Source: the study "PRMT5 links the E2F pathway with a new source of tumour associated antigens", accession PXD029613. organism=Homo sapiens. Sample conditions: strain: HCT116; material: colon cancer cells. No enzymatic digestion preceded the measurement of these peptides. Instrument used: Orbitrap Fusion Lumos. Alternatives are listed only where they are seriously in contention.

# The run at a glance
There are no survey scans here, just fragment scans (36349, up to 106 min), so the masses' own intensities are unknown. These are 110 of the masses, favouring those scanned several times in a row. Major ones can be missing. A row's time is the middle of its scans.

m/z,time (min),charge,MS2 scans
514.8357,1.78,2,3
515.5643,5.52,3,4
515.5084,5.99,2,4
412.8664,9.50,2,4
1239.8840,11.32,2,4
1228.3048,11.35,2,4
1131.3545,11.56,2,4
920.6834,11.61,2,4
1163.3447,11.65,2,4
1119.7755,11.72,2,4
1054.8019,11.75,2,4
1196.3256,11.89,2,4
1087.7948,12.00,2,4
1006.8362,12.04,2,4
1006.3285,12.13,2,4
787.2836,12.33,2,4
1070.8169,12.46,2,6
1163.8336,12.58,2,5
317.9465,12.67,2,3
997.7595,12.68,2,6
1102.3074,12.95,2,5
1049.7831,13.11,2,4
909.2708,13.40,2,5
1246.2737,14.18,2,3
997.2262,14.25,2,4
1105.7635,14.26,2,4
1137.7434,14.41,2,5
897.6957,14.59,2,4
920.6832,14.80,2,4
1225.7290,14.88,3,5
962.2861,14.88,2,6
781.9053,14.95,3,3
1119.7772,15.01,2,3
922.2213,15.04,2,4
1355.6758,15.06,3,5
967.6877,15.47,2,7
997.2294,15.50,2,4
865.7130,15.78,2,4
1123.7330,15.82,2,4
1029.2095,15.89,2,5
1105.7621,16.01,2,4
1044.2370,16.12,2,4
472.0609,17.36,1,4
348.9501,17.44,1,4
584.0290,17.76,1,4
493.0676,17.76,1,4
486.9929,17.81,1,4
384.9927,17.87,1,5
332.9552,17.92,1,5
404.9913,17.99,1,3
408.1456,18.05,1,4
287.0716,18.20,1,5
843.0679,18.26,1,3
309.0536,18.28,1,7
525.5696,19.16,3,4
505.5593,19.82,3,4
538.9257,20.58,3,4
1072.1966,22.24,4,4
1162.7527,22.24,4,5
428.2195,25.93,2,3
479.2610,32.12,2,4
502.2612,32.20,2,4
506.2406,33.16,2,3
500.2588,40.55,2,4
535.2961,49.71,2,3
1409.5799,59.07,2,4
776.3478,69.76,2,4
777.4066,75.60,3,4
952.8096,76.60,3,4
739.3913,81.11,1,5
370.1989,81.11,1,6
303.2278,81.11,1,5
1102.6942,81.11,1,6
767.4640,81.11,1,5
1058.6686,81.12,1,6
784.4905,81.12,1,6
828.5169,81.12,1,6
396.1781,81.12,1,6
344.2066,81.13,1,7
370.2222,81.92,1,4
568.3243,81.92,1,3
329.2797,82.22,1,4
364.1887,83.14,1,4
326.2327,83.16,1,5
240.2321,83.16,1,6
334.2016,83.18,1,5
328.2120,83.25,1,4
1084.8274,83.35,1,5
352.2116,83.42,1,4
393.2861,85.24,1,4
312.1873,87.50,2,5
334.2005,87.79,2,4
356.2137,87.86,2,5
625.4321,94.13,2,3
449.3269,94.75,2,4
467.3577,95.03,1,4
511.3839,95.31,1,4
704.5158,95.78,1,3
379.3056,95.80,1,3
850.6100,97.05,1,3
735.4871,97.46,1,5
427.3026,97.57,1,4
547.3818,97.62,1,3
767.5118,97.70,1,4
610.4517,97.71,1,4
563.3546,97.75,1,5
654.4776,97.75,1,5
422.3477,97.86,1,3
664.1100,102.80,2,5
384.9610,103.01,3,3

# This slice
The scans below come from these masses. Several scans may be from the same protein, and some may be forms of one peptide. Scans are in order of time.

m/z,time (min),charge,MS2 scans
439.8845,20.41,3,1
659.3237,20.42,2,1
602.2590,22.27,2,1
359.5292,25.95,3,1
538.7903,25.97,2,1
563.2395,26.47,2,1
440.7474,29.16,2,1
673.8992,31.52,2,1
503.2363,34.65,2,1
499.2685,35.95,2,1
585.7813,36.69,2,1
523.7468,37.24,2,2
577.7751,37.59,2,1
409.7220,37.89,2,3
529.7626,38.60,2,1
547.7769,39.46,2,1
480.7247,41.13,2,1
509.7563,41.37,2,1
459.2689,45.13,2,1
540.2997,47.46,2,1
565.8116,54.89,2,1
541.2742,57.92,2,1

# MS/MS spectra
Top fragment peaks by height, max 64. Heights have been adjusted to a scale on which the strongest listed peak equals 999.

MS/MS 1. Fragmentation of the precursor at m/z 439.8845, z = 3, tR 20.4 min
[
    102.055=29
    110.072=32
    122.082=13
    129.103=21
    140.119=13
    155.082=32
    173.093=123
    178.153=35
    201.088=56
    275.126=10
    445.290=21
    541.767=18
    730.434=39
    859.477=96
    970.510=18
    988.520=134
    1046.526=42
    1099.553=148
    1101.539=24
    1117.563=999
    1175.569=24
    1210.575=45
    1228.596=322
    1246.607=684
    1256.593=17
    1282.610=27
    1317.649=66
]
Identified fragments:
mz,ion
1117.563,y9
1246.607,y10
1228.596,b10
1099.553,y9-H2O
988.520,y8
173.093,a2
859.477,y7
1317.649,precursor
201.088,b2
1210.575,b10-H2O
730.434,y6
102.055,immonium E
445.290,y4
970.510,y8-H2O
Candidate: AEEEEREKRAA
Chance of being right: 99%

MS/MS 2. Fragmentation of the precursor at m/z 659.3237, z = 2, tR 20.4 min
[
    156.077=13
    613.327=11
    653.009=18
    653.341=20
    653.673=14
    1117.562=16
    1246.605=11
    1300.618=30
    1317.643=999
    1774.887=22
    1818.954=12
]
Identified fragments:
mz,ion
1317.643,precursor
1117.562,y9
1246.605,y10
Candidate: AEEEEREKRAA
Chance of being right: 60%

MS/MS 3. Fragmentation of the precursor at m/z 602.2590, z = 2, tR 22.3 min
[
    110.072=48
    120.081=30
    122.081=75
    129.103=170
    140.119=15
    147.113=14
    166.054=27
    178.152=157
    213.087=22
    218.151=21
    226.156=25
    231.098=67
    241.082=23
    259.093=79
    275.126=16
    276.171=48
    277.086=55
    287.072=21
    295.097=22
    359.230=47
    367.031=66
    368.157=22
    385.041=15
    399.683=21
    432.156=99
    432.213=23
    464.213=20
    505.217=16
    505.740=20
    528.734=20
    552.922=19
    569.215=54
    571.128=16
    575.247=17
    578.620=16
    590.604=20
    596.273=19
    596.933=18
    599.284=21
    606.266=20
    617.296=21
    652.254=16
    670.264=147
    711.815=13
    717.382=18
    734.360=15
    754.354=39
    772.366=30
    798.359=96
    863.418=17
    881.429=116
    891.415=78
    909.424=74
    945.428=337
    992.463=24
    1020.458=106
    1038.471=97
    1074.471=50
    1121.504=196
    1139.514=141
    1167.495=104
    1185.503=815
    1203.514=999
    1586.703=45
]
Identified fragments:
mz,ion
1203.514,precursor
945.428,y7
670.264,y5
881.429,a7
1020.458,b8-H2O
432.156,y3
1038.471,b8
798.359,y6
259.093,b2
891.415,b7-H2O
909.424,b7
231.098,a2
277.086,y2-H2O
569.215,y4
1074.471,y8
110.072,immonium H
754.354,b6-H2O
120.081,immonium F
772.366,b6
166.054,y1
241.082,b2-H2O
295.097,y2
368.157,y3-CH4SO
399.683,y6²⁺
617.296,b5-H2O
464.213,y7-H2O²⁺
528.734,y8-H2O²⁺
606.266,y5-CH4SO
652.254,y5-H2O
505.217,y4-CH4SO
734.360,y6-CH4SO
Candidate: EEFKTHHEM(ox)
Chance of being right: 99%

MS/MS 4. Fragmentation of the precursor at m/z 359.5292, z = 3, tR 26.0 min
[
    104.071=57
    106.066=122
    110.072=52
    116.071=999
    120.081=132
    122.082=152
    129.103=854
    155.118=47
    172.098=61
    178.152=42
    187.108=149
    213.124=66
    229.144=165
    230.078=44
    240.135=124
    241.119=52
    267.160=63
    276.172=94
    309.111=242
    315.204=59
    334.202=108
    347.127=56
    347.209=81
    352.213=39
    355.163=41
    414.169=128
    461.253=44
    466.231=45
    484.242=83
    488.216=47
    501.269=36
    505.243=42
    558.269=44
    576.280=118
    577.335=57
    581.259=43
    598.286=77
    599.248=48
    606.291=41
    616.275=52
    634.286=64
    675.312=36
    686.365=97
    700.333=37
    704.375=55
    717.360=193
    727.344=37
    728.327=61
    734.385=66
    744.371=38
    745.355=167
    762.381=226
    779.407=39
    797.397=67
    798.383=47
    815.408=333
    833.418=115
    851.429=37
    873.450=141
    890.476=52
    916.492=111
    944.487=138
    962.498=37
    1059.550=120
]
Identified fragments:
mz,ion
116.071,y1
762.381,b6
745.355,b6-NH3
187.108,y2
873.450,b7-NH3
944.487,b8-NH3
120.081,immonium F
240.135,b2-H2O
484.242,b4-NH3
347.209,internal FKA
598.286,b5-NH3
734.385,a6
315.204,y3
890.476,b7
241.119,b2-NH3
466.231,y8-NH3²⁺
461.253,internal NFKA
505.243,internal KDNF
744.371,b6-H2O
501.269,b4
Candidate: KEKDNFKAP
Chance of being right: 99%

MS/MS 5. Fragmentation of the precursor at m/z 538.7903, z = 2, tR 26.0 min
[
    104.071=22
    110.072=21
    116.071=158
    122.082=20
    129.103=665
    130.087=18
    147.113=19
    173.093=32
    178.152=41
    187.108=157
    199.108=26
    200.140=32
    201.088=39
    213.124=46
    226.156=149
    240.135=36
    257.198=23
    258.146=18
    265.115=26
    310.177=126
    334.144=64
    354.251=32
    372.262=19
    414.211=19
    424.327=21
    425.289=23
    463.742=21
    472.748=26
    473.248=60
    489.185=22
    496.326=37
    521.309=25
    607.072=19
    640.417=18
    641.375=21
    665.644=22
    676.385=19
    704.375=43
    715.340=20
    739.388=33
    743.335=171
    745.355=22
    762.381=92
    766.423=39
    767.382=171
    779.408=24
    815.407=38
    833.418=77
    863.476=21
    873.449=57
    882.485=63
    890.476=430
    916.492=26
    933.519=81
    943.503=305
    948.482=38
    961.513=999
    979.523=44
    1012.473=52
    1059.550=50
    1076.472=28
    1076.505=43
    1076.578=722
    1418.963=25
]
The same neutral mass as scan 4, at another charge and at about the same time. Shared peaks include that scan's b6, b7, y1 and y2.
Identified fragments:
mz,ion
961.513,b8
1076.578,precursor
890.476,b7
943.503,b8-H2O
116.071,y1
187.108,y2
762.381,b6
933.519,a8
873.449,b7-NH3
948.482,y8
240.135,b2-H2O
472.748,b8-NH3²⁺
745.355,b6-NH3
258.146,b2
Candidate: KEKDNFKAP
Chance of being right: 99%

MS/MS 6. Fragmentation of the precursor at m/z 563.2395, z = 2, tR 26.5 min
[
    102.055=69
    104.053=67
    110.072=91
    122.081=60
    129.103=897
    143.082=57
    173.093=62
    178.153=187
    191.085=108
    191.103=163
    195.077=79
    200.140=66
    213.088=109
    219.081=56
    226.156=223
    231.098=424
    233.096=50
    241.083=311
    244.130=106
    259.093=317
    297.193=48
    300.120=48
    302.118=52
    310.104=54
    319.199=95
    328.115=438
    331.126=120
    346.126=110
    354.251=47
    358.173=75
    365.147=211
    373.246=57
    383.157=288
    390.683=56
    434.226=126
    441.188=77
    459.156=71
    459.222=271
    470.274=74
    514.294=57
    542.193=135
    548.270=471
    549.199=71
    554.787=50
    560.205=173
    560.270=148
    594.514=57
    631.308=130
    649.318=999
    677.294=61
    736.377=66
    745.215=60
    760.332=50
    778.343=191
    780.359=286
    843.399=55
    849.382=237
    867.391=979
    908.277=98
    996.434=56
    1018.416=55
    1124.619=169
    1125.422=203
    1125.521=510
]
Identified fragments:
mz,ion
649.318,y6
867.391,y8
548.270,y5
328.115,b3-H2O
231.098,a2
259.093,b2
241.083,b2-H2O
780.359,y7
459.222,internal TNDK
849.382,y8-H2O
560.205,b5-H2O
191.103,y2
631.308,y6-H2O
434.226,y4
331.126,internal TND
346.126,b3
191.085,internal SM-CO
244.130,internal DK
319.199,y3
358.173,internal NDK
459.156,b4-H2O
102.055,a1
104.053,immonium M
173.093,y2-H2O
219.081,internal SM
996.434,y9
390.683,y7²⁺
1018.416,b9-H2O
233.096,internal MT
Candidate: EESMTNDKTA
Chance of being right: 99%

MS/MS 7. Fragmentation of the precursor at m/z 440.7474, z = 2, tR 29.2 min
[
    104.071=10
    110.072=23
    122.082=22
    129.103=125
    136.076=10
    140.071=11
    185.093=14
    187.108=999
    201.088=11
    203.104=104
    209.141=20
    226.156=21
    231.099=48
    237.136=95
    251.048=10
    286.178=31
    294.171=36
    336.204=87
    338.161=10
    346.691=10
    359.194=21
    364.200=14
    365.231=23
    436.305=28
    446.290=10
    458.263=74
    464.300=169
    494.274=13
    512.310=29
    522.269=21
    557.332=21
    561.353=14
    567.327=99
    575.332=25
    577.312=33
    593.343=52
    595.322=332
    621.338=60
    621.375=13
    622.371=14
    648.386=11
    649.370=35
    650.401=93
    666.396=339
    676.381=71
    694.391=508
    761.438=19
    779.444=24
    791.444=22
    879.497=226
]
Identified fragments:
mz,ion
187.108,y2
694.391,b6
666.396,a6
595.322,b5
464.300,internal KVHV
203.104,a2
567.327,a5
237.136,internal VH
650.401,y6
336.204,internal VHV
458.263,b4
676.381,b6-H2O
231.099,b2
577.312,b5-H2O
286.178,y3
779.444,y7
365.231,internal KVH
110.072,immonium H
791.444,b7
359.194,b3
209.141,internal VH-CO
761.438,y7-H2O
494.274,internal EKVH
Candidate: TEKVHVPA
Chance of being right: 99%

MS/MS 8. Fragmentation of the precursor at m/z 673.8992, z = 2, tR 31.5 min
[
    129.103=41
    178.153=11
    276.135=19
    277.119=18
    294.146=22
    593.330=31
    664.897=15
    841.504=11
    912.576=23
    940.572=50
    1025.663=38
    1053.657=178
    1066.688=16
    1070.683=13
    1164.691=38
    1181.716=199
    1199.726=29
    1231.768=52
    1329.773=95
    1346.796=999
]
Identified fragments:
mz,ion
1346.796,precursor
1181.716,b10
1053.657,b9
1231.768,y10
940.572,b8
1164.691,b10-NH3
1025.663,a9
912.576,a8
294.146,y2
276.135,y2-H2O
277.119,y2-NH3
664.897,precursor-H2O²⁺
841.504,b7
Candidate: DKKRKGQVIQF
Chance of being right: 99%

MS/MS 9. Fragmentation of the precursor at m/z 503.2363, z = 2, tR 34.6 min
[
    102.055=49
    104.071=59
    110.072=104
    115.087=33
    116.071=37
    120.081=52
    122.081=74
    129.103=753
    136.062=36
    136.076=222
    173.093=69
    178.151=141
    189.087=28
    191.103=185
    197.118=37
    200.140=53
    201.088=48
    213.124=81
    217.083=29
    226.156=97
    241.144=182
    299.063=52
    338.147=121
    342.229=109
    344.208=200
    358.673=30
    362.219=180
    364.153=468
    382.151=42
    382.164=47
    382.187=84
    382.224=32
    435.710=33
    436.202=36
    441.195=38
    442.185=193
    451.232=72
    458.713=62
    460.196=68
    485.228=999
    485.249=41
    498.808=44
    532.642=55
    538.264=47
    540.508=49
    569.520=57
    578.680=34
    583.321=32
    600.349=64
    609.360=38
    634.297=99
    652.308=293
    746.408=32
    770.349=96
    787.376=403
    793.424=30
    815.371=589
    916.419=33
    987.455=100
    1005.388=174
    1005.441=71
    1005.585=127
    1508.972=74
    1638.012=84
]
Identified fragments:
mz,ion
815.371,b7
787.376,y7-H2O
652.308,b6
136.076,immonium Y
191.103,y2
338.147,b3
110.072,immonium H
634.297,b6-H2O
451.232,b4
173.093,a2
458.713,b8²⁺
102.055,immonium E
201.088,b2
538.264,b5
916.419,b8
Candidate: AEHISNYTA
Chance of being right: 99%

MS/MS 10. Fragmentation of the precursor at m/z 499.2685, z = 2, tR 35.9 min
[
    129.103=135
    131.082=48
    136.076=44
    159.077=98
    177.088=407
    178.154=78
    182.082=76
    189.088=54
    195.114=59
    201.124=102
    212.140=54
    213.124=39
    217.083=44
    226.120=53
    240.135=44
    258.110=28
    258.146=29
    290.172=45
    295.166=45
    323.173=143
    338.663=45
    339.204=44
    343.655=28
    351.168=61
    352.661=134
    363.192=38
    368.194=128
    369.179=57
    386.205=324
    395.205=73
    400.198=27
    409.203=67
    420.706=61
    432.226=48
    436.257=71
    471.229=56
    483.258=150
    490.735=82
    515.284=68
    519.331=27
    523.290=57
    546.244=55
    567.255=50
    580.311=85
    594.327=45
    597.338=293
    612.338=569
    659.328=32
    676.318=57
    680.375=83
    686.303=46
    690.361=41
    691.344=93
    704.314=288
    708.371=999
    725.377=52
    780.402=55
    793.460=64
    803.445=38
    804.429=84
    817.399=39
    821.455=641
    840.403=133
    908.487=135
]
Identified fragments:
mz,ion
708.371,b6
821.455,b7
612.338,y6
177.088,y2
386.205,b3
483.258,b4
323.173,internal QPP
908.487,b8
368.194,b3-H2O
201.124,internal LS
159.077,y2-H2O
691.344,b6-NH3
580.311,b5
804.429,b7-NH3
680.375,a6
436.257,internal PPQL
515.284,y5
793.460,a7
195.114,internal PP
369.179,b3-NH3
523.290,internal PPQLS
226.120,internal QP
290.172,y3
594.327,y6-H2O
339.204,internal PQL
240.135,b2-H2O
690.361,b6-H2O
803.445,b7-H2O
258.146,b2
258.110,internal EQ
Candidate: KEQPPQLSA
Chance of being right: 99%

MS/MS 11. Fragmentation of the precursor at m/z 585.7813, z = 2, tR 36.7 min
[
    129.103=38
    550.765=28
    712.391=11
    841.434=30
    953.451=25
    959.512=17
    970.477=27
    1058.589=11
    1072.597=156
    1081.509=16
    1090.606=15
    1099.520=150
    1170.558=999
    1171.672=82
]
Identified fragments:
mz,ion
1170.558,precursor
1099.520,y8
841.434,y6
970.477,y7
953.451,y7-NH3
1081.509,b8
712.391,y5
Candidate: AEEERYFRA
Chance of being right: 99%

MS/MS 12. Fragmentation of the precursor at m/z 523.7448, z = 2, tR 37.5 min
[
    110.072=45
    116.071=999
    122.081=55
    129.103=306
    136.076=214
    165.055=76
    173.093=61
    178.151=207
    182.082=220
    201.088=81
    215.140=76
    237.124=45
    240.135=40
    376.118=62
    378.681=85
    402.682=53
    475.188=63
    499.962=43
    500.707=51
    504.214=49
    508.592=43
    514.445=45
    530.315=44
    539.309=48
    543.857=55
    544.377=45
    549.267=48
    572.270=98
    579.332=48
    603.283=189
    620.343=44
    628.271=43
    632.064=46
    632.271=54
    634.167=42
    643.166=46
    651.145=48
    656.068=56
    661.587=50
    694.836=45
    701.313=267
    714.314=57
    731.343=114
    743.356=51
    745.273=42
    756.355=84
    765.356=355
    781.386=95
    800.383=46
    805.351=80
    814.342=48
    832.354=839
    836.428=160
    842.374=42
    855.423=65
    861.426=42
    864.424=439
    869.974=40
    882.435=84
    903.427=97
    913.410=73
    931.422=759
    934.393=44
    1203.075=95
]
Identified fragments:
mz,ion
116.071,y1
832.354,b7
931.422,b8
701.313,b6
572.270,b5
903.427,a8
201.088,b2
215.140,y2
913.410,b8-H2O
475.188,internal DEMV
376.118,internal DEM
173.093,a2
504.214,internal KDEM
814.342,b7-H2O
Candidate: AEQKDEMVP
Chance of being right: 99%

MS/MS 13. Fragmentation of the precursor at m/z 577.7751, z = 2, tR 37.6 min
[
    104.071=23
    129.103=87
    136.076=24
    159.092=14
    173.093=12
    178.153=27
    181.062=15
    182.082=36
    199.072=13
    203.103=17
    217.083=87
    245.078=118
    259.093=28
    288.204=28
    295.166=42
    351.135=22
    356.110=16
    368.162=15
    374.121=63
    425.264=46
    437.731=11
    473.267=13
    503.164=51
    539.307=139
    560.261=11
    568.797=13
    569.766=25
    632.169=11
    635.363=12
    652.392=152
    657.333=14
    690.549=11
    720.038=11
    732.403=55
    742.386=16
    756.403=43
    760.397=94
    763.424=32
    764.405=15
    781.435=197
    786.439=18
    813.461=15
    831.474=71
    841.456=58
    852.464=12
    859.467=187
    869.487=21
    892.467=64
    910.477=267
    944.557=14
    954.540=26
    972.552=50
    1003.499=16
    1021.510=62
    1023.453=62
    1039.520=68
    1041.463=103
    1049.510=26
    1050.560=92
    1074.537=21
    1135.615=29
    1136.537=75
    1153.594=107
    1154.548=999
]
Identified fragments:
mz,ion
1154.548,precursor
910.477,y7
781.435,y6
652.392,y5
539.307,y4
245.078,b2
217.083,a2
1039.520,y8
892.467,y7-H2O
374.121,b3
1021.510,y8-H2O
1023.453,b8
503.164,b4
425.264,y3
763.424,y6-H2O
288.204,y2
356.110,b3-H2O
764.405,y6-NH3
635.363,y5-NH3
Candidate: DEEELNHRL
Chance of being right: 99%

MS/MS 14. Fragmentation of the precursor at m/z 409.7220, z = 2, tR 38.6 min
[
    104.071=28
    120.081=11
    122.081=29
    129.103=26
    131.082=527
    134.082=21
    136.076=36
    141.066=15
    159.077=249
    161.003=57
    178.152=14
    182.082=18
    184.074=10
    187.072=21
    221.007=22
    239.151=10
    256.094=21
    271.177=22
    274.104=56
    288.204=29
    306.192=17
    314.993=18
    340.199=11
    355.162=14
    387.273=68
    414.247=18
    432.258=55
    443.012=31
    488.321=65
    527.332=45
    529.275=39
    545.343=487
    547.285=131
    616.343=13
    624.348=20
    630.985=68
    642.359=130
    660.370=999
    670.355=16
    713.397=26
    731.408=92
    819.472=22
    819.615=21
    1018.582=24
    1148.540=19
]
Identified fragments:
mz,ion
660.370,y6
131.082,a2
545.343,y5
159.077,b2
642.359,y6-H2O
731.408,y7
387.273,y3
488.321,y4
274.104,b3
527.332,y5-H2O
288.204,y2
713.397,y7-H2O
271.177,y2-NH3
256.094,b3-H2O
187.072,internal AD
414.247,internal GTVR
141.066,b2-H2O
Candidate: SADGTVRL
Chance of being right: 50%
Alternative assignments: SADGTVRI (50%)
I/L variants: identical fragment masses.

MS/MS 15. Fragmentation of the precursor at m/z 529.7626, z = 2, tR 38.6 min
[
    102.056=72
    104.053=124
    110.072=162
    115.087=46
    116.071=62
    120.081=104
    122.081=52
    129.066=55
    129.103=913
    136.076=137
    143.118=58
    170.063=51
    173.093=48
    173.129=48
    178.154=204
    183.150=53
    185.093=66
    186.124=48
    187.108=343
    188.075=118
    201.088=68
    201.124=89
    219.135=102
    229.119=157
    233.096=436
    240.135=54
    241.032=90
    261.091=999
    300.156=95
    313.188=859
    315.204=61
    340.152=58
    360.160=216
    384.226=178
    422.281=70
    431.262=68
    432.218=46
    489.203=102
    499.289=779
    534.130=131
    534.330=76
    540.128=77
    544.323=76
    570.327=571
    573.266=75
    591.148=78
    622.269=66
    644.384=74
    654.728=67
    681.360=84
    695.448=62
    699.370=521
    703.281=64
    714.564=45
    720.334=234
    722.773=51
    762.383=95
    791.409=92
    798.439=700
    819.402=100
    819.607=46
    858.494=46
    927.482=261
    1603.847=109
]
Identified fragments:
mz,ion
261.091,b2
313.188,internal PSK
499.289,y5
798.439,y8
570.327,y6
699.370,y7
233.096,a2
187.108,y2
927.482,y9
360.160,b3
384.226,y4-H2O
229.119,internal EV
104.053,immonium M
489.203,b4
300.156,internal VEA
201.124,internal EV-CO
681.360,y7-H2O
102.056,immonium E
201.088,internal EA
185.093,internal PS
315.204,y3
173.093,internal EA-CO
Candidate: MEVEAPSKPA
Chance of being right: 99%

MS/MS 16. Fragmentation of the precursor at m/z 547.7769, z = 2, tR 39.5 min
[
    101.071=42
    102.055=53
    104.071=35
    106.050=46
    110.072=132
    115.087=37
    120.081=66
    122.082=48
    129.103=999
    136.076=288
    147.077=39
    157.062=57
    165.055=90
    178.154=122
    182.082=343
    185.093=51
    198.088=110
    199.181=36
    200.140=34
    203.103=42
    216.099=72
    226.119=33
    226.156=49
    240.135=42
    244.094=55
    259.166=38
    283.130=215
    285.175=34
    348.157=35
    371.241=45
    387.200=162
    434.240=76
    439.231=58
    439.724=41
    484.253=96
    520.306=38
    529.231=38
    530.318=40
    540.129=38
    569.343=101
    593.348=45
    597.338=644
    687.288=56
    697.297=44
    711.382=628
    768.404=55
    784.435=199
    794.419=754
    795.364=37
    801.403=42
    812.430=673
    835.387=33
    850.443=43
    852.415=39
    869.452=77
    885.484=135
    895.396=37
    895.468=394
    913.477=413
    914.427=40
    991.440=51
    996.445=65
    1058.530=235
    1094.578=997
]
Identified fragments:
mz,ion
794.419,b7-H2O
812.430,b7
597.338,b5
711.382,b6
913.477,b8
895.468,b8-H2O
182.082,y1
136.076,immonium Y
283.130,y2
784.435,a7
387.200,b3
885.484,a8
198.088,internal NT-H2O
569.343,a5
484.253,b4
216.099,internal NT
102.055,immonium E
185.093,internal TT-H2O
203.103,internal TT
Candidate: RTEPINTTY
Chance of being right: 99%

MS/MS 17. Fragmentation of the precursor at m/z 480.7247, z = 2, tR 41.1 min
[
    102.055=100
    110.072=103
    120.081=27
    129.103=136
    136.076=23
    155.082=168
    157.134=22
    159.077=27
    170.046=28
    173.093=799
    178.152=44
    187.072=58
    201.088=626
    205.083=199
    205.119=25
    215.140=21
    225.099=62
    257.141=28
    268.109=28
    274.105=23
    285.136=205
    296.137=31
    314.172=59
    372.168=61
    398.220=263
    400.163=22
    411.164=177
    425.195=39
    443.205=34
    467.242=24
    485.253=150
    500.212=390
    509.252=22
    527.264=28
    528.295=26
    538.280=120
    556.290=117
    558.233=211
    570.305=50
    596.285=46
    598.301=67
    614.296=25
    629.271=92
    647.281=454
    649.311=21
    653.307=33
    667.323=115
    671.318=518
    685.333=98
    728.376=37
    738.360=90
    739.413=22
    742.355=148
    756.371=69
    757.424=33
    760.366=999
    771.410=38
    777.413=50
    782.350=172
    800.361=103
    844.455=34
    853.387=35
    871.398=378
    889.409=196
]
Identified fragments:
mz,ion
760.366,y7
173.093,a2
201.088,b2
647.281,y6
500.212,y5
871.398,b8
398.220,internal IFH
285.136,internal FH
205.083,y2
889.409,y8
411.164,internal HSAD
485.253,internal IFHS
742.355,y7-H2O
667.323,b6-H2O
110.072,immonium H
102.055,immonium E
685.333,b6
629.271,y6-H2O
738.360,b7-H2O
756.371,b7
598.301,b5
225.099,internal HS
372.168,internal FHS
314.172,b3
187.072,y2-H2O
570.305,a5
728.376,a7
853.387,b8-H2O
443.205,internal FHSA
296.137,internal HSA
257.141,internal FH-CO
527.264,internal EIFH
120.081,immonium F
159.077,internal SA
274.105,internal SAD
Candidate: AEIFHSADA
Chance of being right: 99%

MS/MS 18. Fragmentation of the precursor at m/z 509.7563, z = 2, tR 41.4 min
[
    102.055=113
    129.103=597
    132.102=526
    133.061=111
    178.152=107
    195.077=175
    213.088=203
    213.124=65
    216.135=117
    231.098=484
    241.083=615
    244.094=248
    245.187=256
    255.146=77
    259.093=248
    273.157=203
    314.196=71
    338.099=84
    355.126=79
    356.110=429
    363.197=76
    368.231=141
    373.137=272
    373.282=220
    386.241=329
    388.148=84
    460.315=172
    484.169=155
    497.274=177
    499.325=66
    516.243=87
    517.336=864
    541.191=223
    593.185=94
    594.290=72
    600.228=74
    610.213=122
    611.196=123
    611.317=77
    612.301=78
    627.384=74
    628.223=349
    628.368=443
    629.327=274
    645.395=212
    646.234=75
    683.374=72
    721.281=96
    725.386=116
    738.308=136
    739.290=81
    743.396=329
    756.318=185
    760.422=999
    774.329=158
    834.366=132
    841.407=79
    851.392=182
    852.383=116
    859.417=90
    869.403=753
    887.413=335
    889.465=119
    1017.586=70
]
Identified fragments:
mz,ion
760.422,y7
517.336,y5
869.403,b8-H2O
241.083,b2-H2O
132.102,y1
231.098,a2
628.368,y6-NH3
356.110,b3-H2O
628.223,b6-H2O
887.413,b8
743.396,y7-NH3
386.241,internal GSKL
373.137,internal EDQ
245.187,y2
244.094,internal DQ
259.093,b2
541.191,b5-H2O
373.282,y3
645.395,y6
273.157,internal GSK
756.318,b7-H2O
460.315,y4
774.329,b7
484.169,b4-H2O
889.465,y8
216.135,internal SK
102.055,a1
859.417,a8
388.148,internal DQGS
355.126,internal EDQ-H2O
255.146,internal GSK-H2O
646.234,b6
627.384,y6-H2O
314.196,y6-H2O²⁺
499.325,y5-H2O
Candidate: EEDQGSKLI
Chance of being right: 99%

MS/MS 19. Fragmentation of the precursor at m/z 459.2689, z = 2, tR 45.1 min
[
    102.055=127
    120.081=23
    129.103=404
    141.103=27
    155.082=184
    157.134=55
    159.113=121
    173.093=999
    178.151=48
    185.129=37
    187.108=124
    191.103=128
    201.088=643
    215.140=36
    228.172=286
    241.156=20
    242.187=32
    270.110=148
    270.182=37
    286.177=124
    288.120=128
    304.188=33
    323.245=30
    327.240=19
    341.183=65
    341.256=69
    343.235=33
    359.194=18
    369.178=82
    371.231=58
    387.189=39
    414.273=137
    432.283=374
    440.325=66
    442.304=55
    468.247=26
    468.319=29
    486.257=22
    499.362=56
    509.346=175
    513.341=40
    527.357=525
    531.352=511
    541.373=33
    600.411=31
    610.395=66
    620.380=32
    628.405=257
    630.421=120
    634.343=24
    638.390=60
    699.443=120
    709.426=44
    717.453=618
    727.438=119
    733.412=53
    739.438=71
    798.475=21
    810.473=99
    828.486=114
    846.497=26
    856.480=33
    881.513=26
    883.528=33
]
Identified fragments:
mz,ion
173.093,a2
201.088,b2
717.453,y7
531.352,y5
432.283,y4
228.172,internal VK
270.110,b3-H2O
414.273,y4-H2O
191.103,y2
288.120,b3
102.055,immonium E
286.177,y3-H2O
187.108,internal SV
159.113,internal SV-CO
630.421,y6
699.443,y7-H2O
727.438,b7
828.486,b8
810.473,b8-H2O
369.178,b4-H2O
341.256,internal VKL
440.325,internal VVKL
442.304,internal VKLT
709.426,b7-H2O
513.341,y5-H2O
387.189,b4
215.140,internal LT
304.188,y3
343.235,internal KLT
242.187,internal KL
468.247,b5-H2O
846.497,y8
486.257,b5
327.240,internal VVK
359.194,a4
Candidate: AESVVKLTA
Chance of being right: 99%

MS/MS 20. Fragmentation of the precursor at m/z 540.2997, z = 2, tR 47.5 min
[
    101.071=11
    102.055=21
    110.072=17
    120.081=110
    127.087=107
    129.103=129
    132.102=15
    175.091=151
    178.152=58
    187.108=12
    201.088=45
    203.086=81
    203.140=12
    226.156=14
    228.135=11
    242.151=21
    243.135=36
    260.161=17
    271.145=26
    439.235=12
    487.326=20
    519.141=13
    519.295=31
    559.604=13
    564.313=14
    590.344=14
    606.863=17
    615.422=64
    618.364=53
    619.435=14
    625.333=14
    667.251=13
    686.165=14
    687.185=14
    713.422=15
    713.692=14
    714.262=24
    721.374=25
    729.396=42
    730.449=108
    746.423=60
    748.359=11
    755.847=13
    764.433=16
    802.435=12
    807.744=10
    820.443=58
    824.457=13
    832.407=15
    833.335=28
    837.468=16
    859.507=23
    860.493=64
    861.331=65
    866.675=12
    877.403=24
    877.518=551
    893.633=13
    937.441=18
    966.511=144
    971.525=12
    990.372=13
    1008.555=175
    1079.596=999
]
Identified fragments:
mz,ion
1079.596,precursor
877.518,y7
1008.555,y8
175.091,a2
120.081,immonium F
730.449,y6
203.086,b2
615.422,y5
860.493,y7-NH3
820.443,b7
243.135,y2-NH3
519.295,internal FDKK
721.374,b6
859.507,y7-H2O
242.151,y2-H2O
487.326,y4
260.161,y2
713.422,y6-NH3
132.102,y1
802.435,b7-H2O
228.135,internal VQ
101.071,immonium Q
Candidate: AMFDKKVQL
Chance of being right: 99%

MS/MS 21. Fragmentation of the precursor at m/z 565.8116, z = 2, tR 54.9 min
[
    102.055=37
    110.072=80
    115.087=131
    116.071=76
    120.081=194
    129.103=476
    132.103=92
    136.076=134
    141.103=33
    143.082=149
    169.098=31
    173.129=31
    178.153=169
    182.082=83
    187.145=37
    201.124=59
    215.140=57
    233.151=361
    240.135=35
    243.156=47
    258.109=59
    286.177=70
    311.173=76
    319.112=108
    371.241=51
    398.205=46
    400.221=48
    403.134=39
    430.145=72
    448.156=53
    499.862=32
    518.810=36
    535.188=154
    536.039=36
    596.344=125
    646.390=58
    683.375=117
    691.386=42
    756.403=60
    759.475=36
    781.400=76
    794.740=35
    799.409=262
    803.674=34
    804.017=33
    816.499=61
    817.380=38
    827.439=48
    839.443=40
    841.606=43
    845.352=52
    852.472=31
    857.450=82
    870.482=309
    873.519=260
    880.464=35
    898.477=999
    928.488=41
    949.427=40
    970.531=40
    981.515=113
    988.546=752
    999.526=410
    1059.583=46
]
Identified fragments:
mz,ion
898.477,b10
988.546,y10
999.526,b11
233.151,y2
870.482,a10
799.409,b9
873.519,y9
143.082,b2
115.087,a2
981.515,b11-H2O
132.103,y1
781.400,b9-H2O
816.499,y8
201.124,internal VT
258.109,b3
646.390,y6
215.140,y2-H2O
1059.583,y11
970.531,y10-H2O
759.475,y7
880.464,b10-H2O
173.129,internal VT-CO
Candidate: AADGGLRASVTL
Chance of being right: 99%

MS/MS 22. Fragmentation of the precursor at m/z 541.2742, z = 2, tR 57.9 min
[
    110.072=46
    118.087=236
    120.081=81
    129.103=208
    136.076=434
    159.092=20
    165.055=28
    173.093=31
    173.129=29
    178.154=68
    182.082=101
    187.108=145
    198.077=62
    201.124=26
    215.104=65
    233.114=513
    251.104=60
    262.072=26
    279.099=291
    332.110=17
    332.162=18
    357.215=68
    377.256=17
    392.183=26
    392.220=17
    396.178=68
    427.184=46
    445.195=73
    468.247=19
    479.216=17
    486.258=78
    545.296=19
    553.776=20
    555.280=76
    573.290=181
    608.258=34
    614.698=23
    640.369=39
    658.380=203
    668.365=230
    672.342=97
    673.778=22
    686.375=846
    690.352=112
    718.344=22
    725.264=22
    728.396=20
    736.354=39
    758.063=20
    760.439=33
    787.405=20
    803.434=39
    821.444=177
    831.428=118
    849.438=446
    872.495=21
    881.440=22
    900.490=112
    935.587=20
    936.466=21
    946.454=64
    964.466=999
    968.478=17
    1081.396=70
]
Identified fragments:
mz,ion
964.466,b8
686.375,b6
233.114,y2
849.438,b7
136.076,immonium Y
279.099,internal YD
118.087,y1
668.365,b6-H2O
658.380,a6
573.290,b5
821.444,a7
831.428,b7-H2O
486.258,b4
555.280,b5-H2O
445.195,internal LDES
396.178,y3
357.215,b3
215.104,y2-H2O
946.454,b8-H2O
251.104,internal YD-CO
173.129,internal SI-CO
201.124,internal SI
392.183,internal IYD
936.466,a8
468.247,b4-H2O
545.296,a5
479.216,internal SIYD
332.110,internal DES
Candidate: KLDESIYDV
Chance of being right: 99%

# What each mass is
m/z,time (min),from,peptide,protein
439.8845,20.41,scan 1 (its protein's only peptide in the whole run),AEEEEREKRAA,NSRP1 (rests on one peptide)
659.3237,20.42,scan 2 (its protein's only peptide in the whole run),AEEEEREKRAA (uncertain),"NSRP1, if the peptide is right (rests on one peptide)"
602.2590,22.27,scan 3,EEFKTHHEM(ox),BCLAF1
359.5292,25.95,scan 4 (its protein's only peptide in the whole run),KEKDNFKAP,SLF1 (rests on one peptide)
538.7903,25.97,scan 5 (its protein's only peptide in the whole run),KEKDNFKAP,SLF1 (rests on one peptide)
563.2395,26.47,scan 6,EESMTNDKTA,MKI67
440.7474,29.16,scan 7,TEKVHVPA,MKI67
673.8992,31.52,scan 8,DKKRKGQVIQF,RPL36A (or a close relative)
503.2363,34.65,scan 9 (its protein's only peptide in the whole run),AEHISNYTA,SEMA4B (rests on one peptide)
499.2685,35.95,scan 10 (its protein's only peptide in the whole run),KEQPPQLSA,PPP1R37 (rests on one peptide)
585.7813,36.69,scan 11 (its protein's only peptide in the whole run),AEEERYFRA,ATP5IF1 (rests on one peptide)
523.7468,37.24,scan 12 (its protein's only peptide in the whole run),AEQKDEMVP,RCC2 (rests on one peptide)
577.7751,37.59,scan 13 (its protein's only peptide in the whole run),DEEELNHRL,PAPOLG (rests on one peptide)
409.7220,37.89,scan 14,SADGTVRL (I or L uncertain),STRN3 (or a close relative)
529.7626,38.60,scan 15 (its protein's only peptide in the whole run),MEVEAPSKPA,C11orf98 (rests on one peptide)
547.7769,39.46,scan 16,RTEPINTTY,DCAF16
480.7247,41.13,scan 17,AEIFHSADA,GBF1
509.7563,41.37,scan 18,EEDQGSKLI,HIGD1A
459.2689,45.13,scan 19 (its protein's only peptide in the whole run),AESVVKLTA,TK1 (rests on one peptide)
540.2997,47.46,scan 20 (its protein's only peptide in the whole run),AMFDKKVQL,SYNM (rests on one peptide)
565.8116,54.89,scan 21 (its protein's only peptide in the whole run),AADGGLRASVTL,LY6E (rests on one peptide)
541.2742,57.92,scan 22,KLDESIYDV,STRN3

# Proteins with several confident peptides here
- Scans 6 and 7: 2 peptides of Proliferation marker protein Ki-67 (MKI67, P46013). These scans cover residues 724-731 and 1602-1611 of its 3256 residues.
- Scans 14 and 22: 2 peptides of Striatin-3 (STRN3, Q13033). These scans cover residues 605-612 and 767-775 of its 797 residues. 1 of the peptides could also come from a close relative.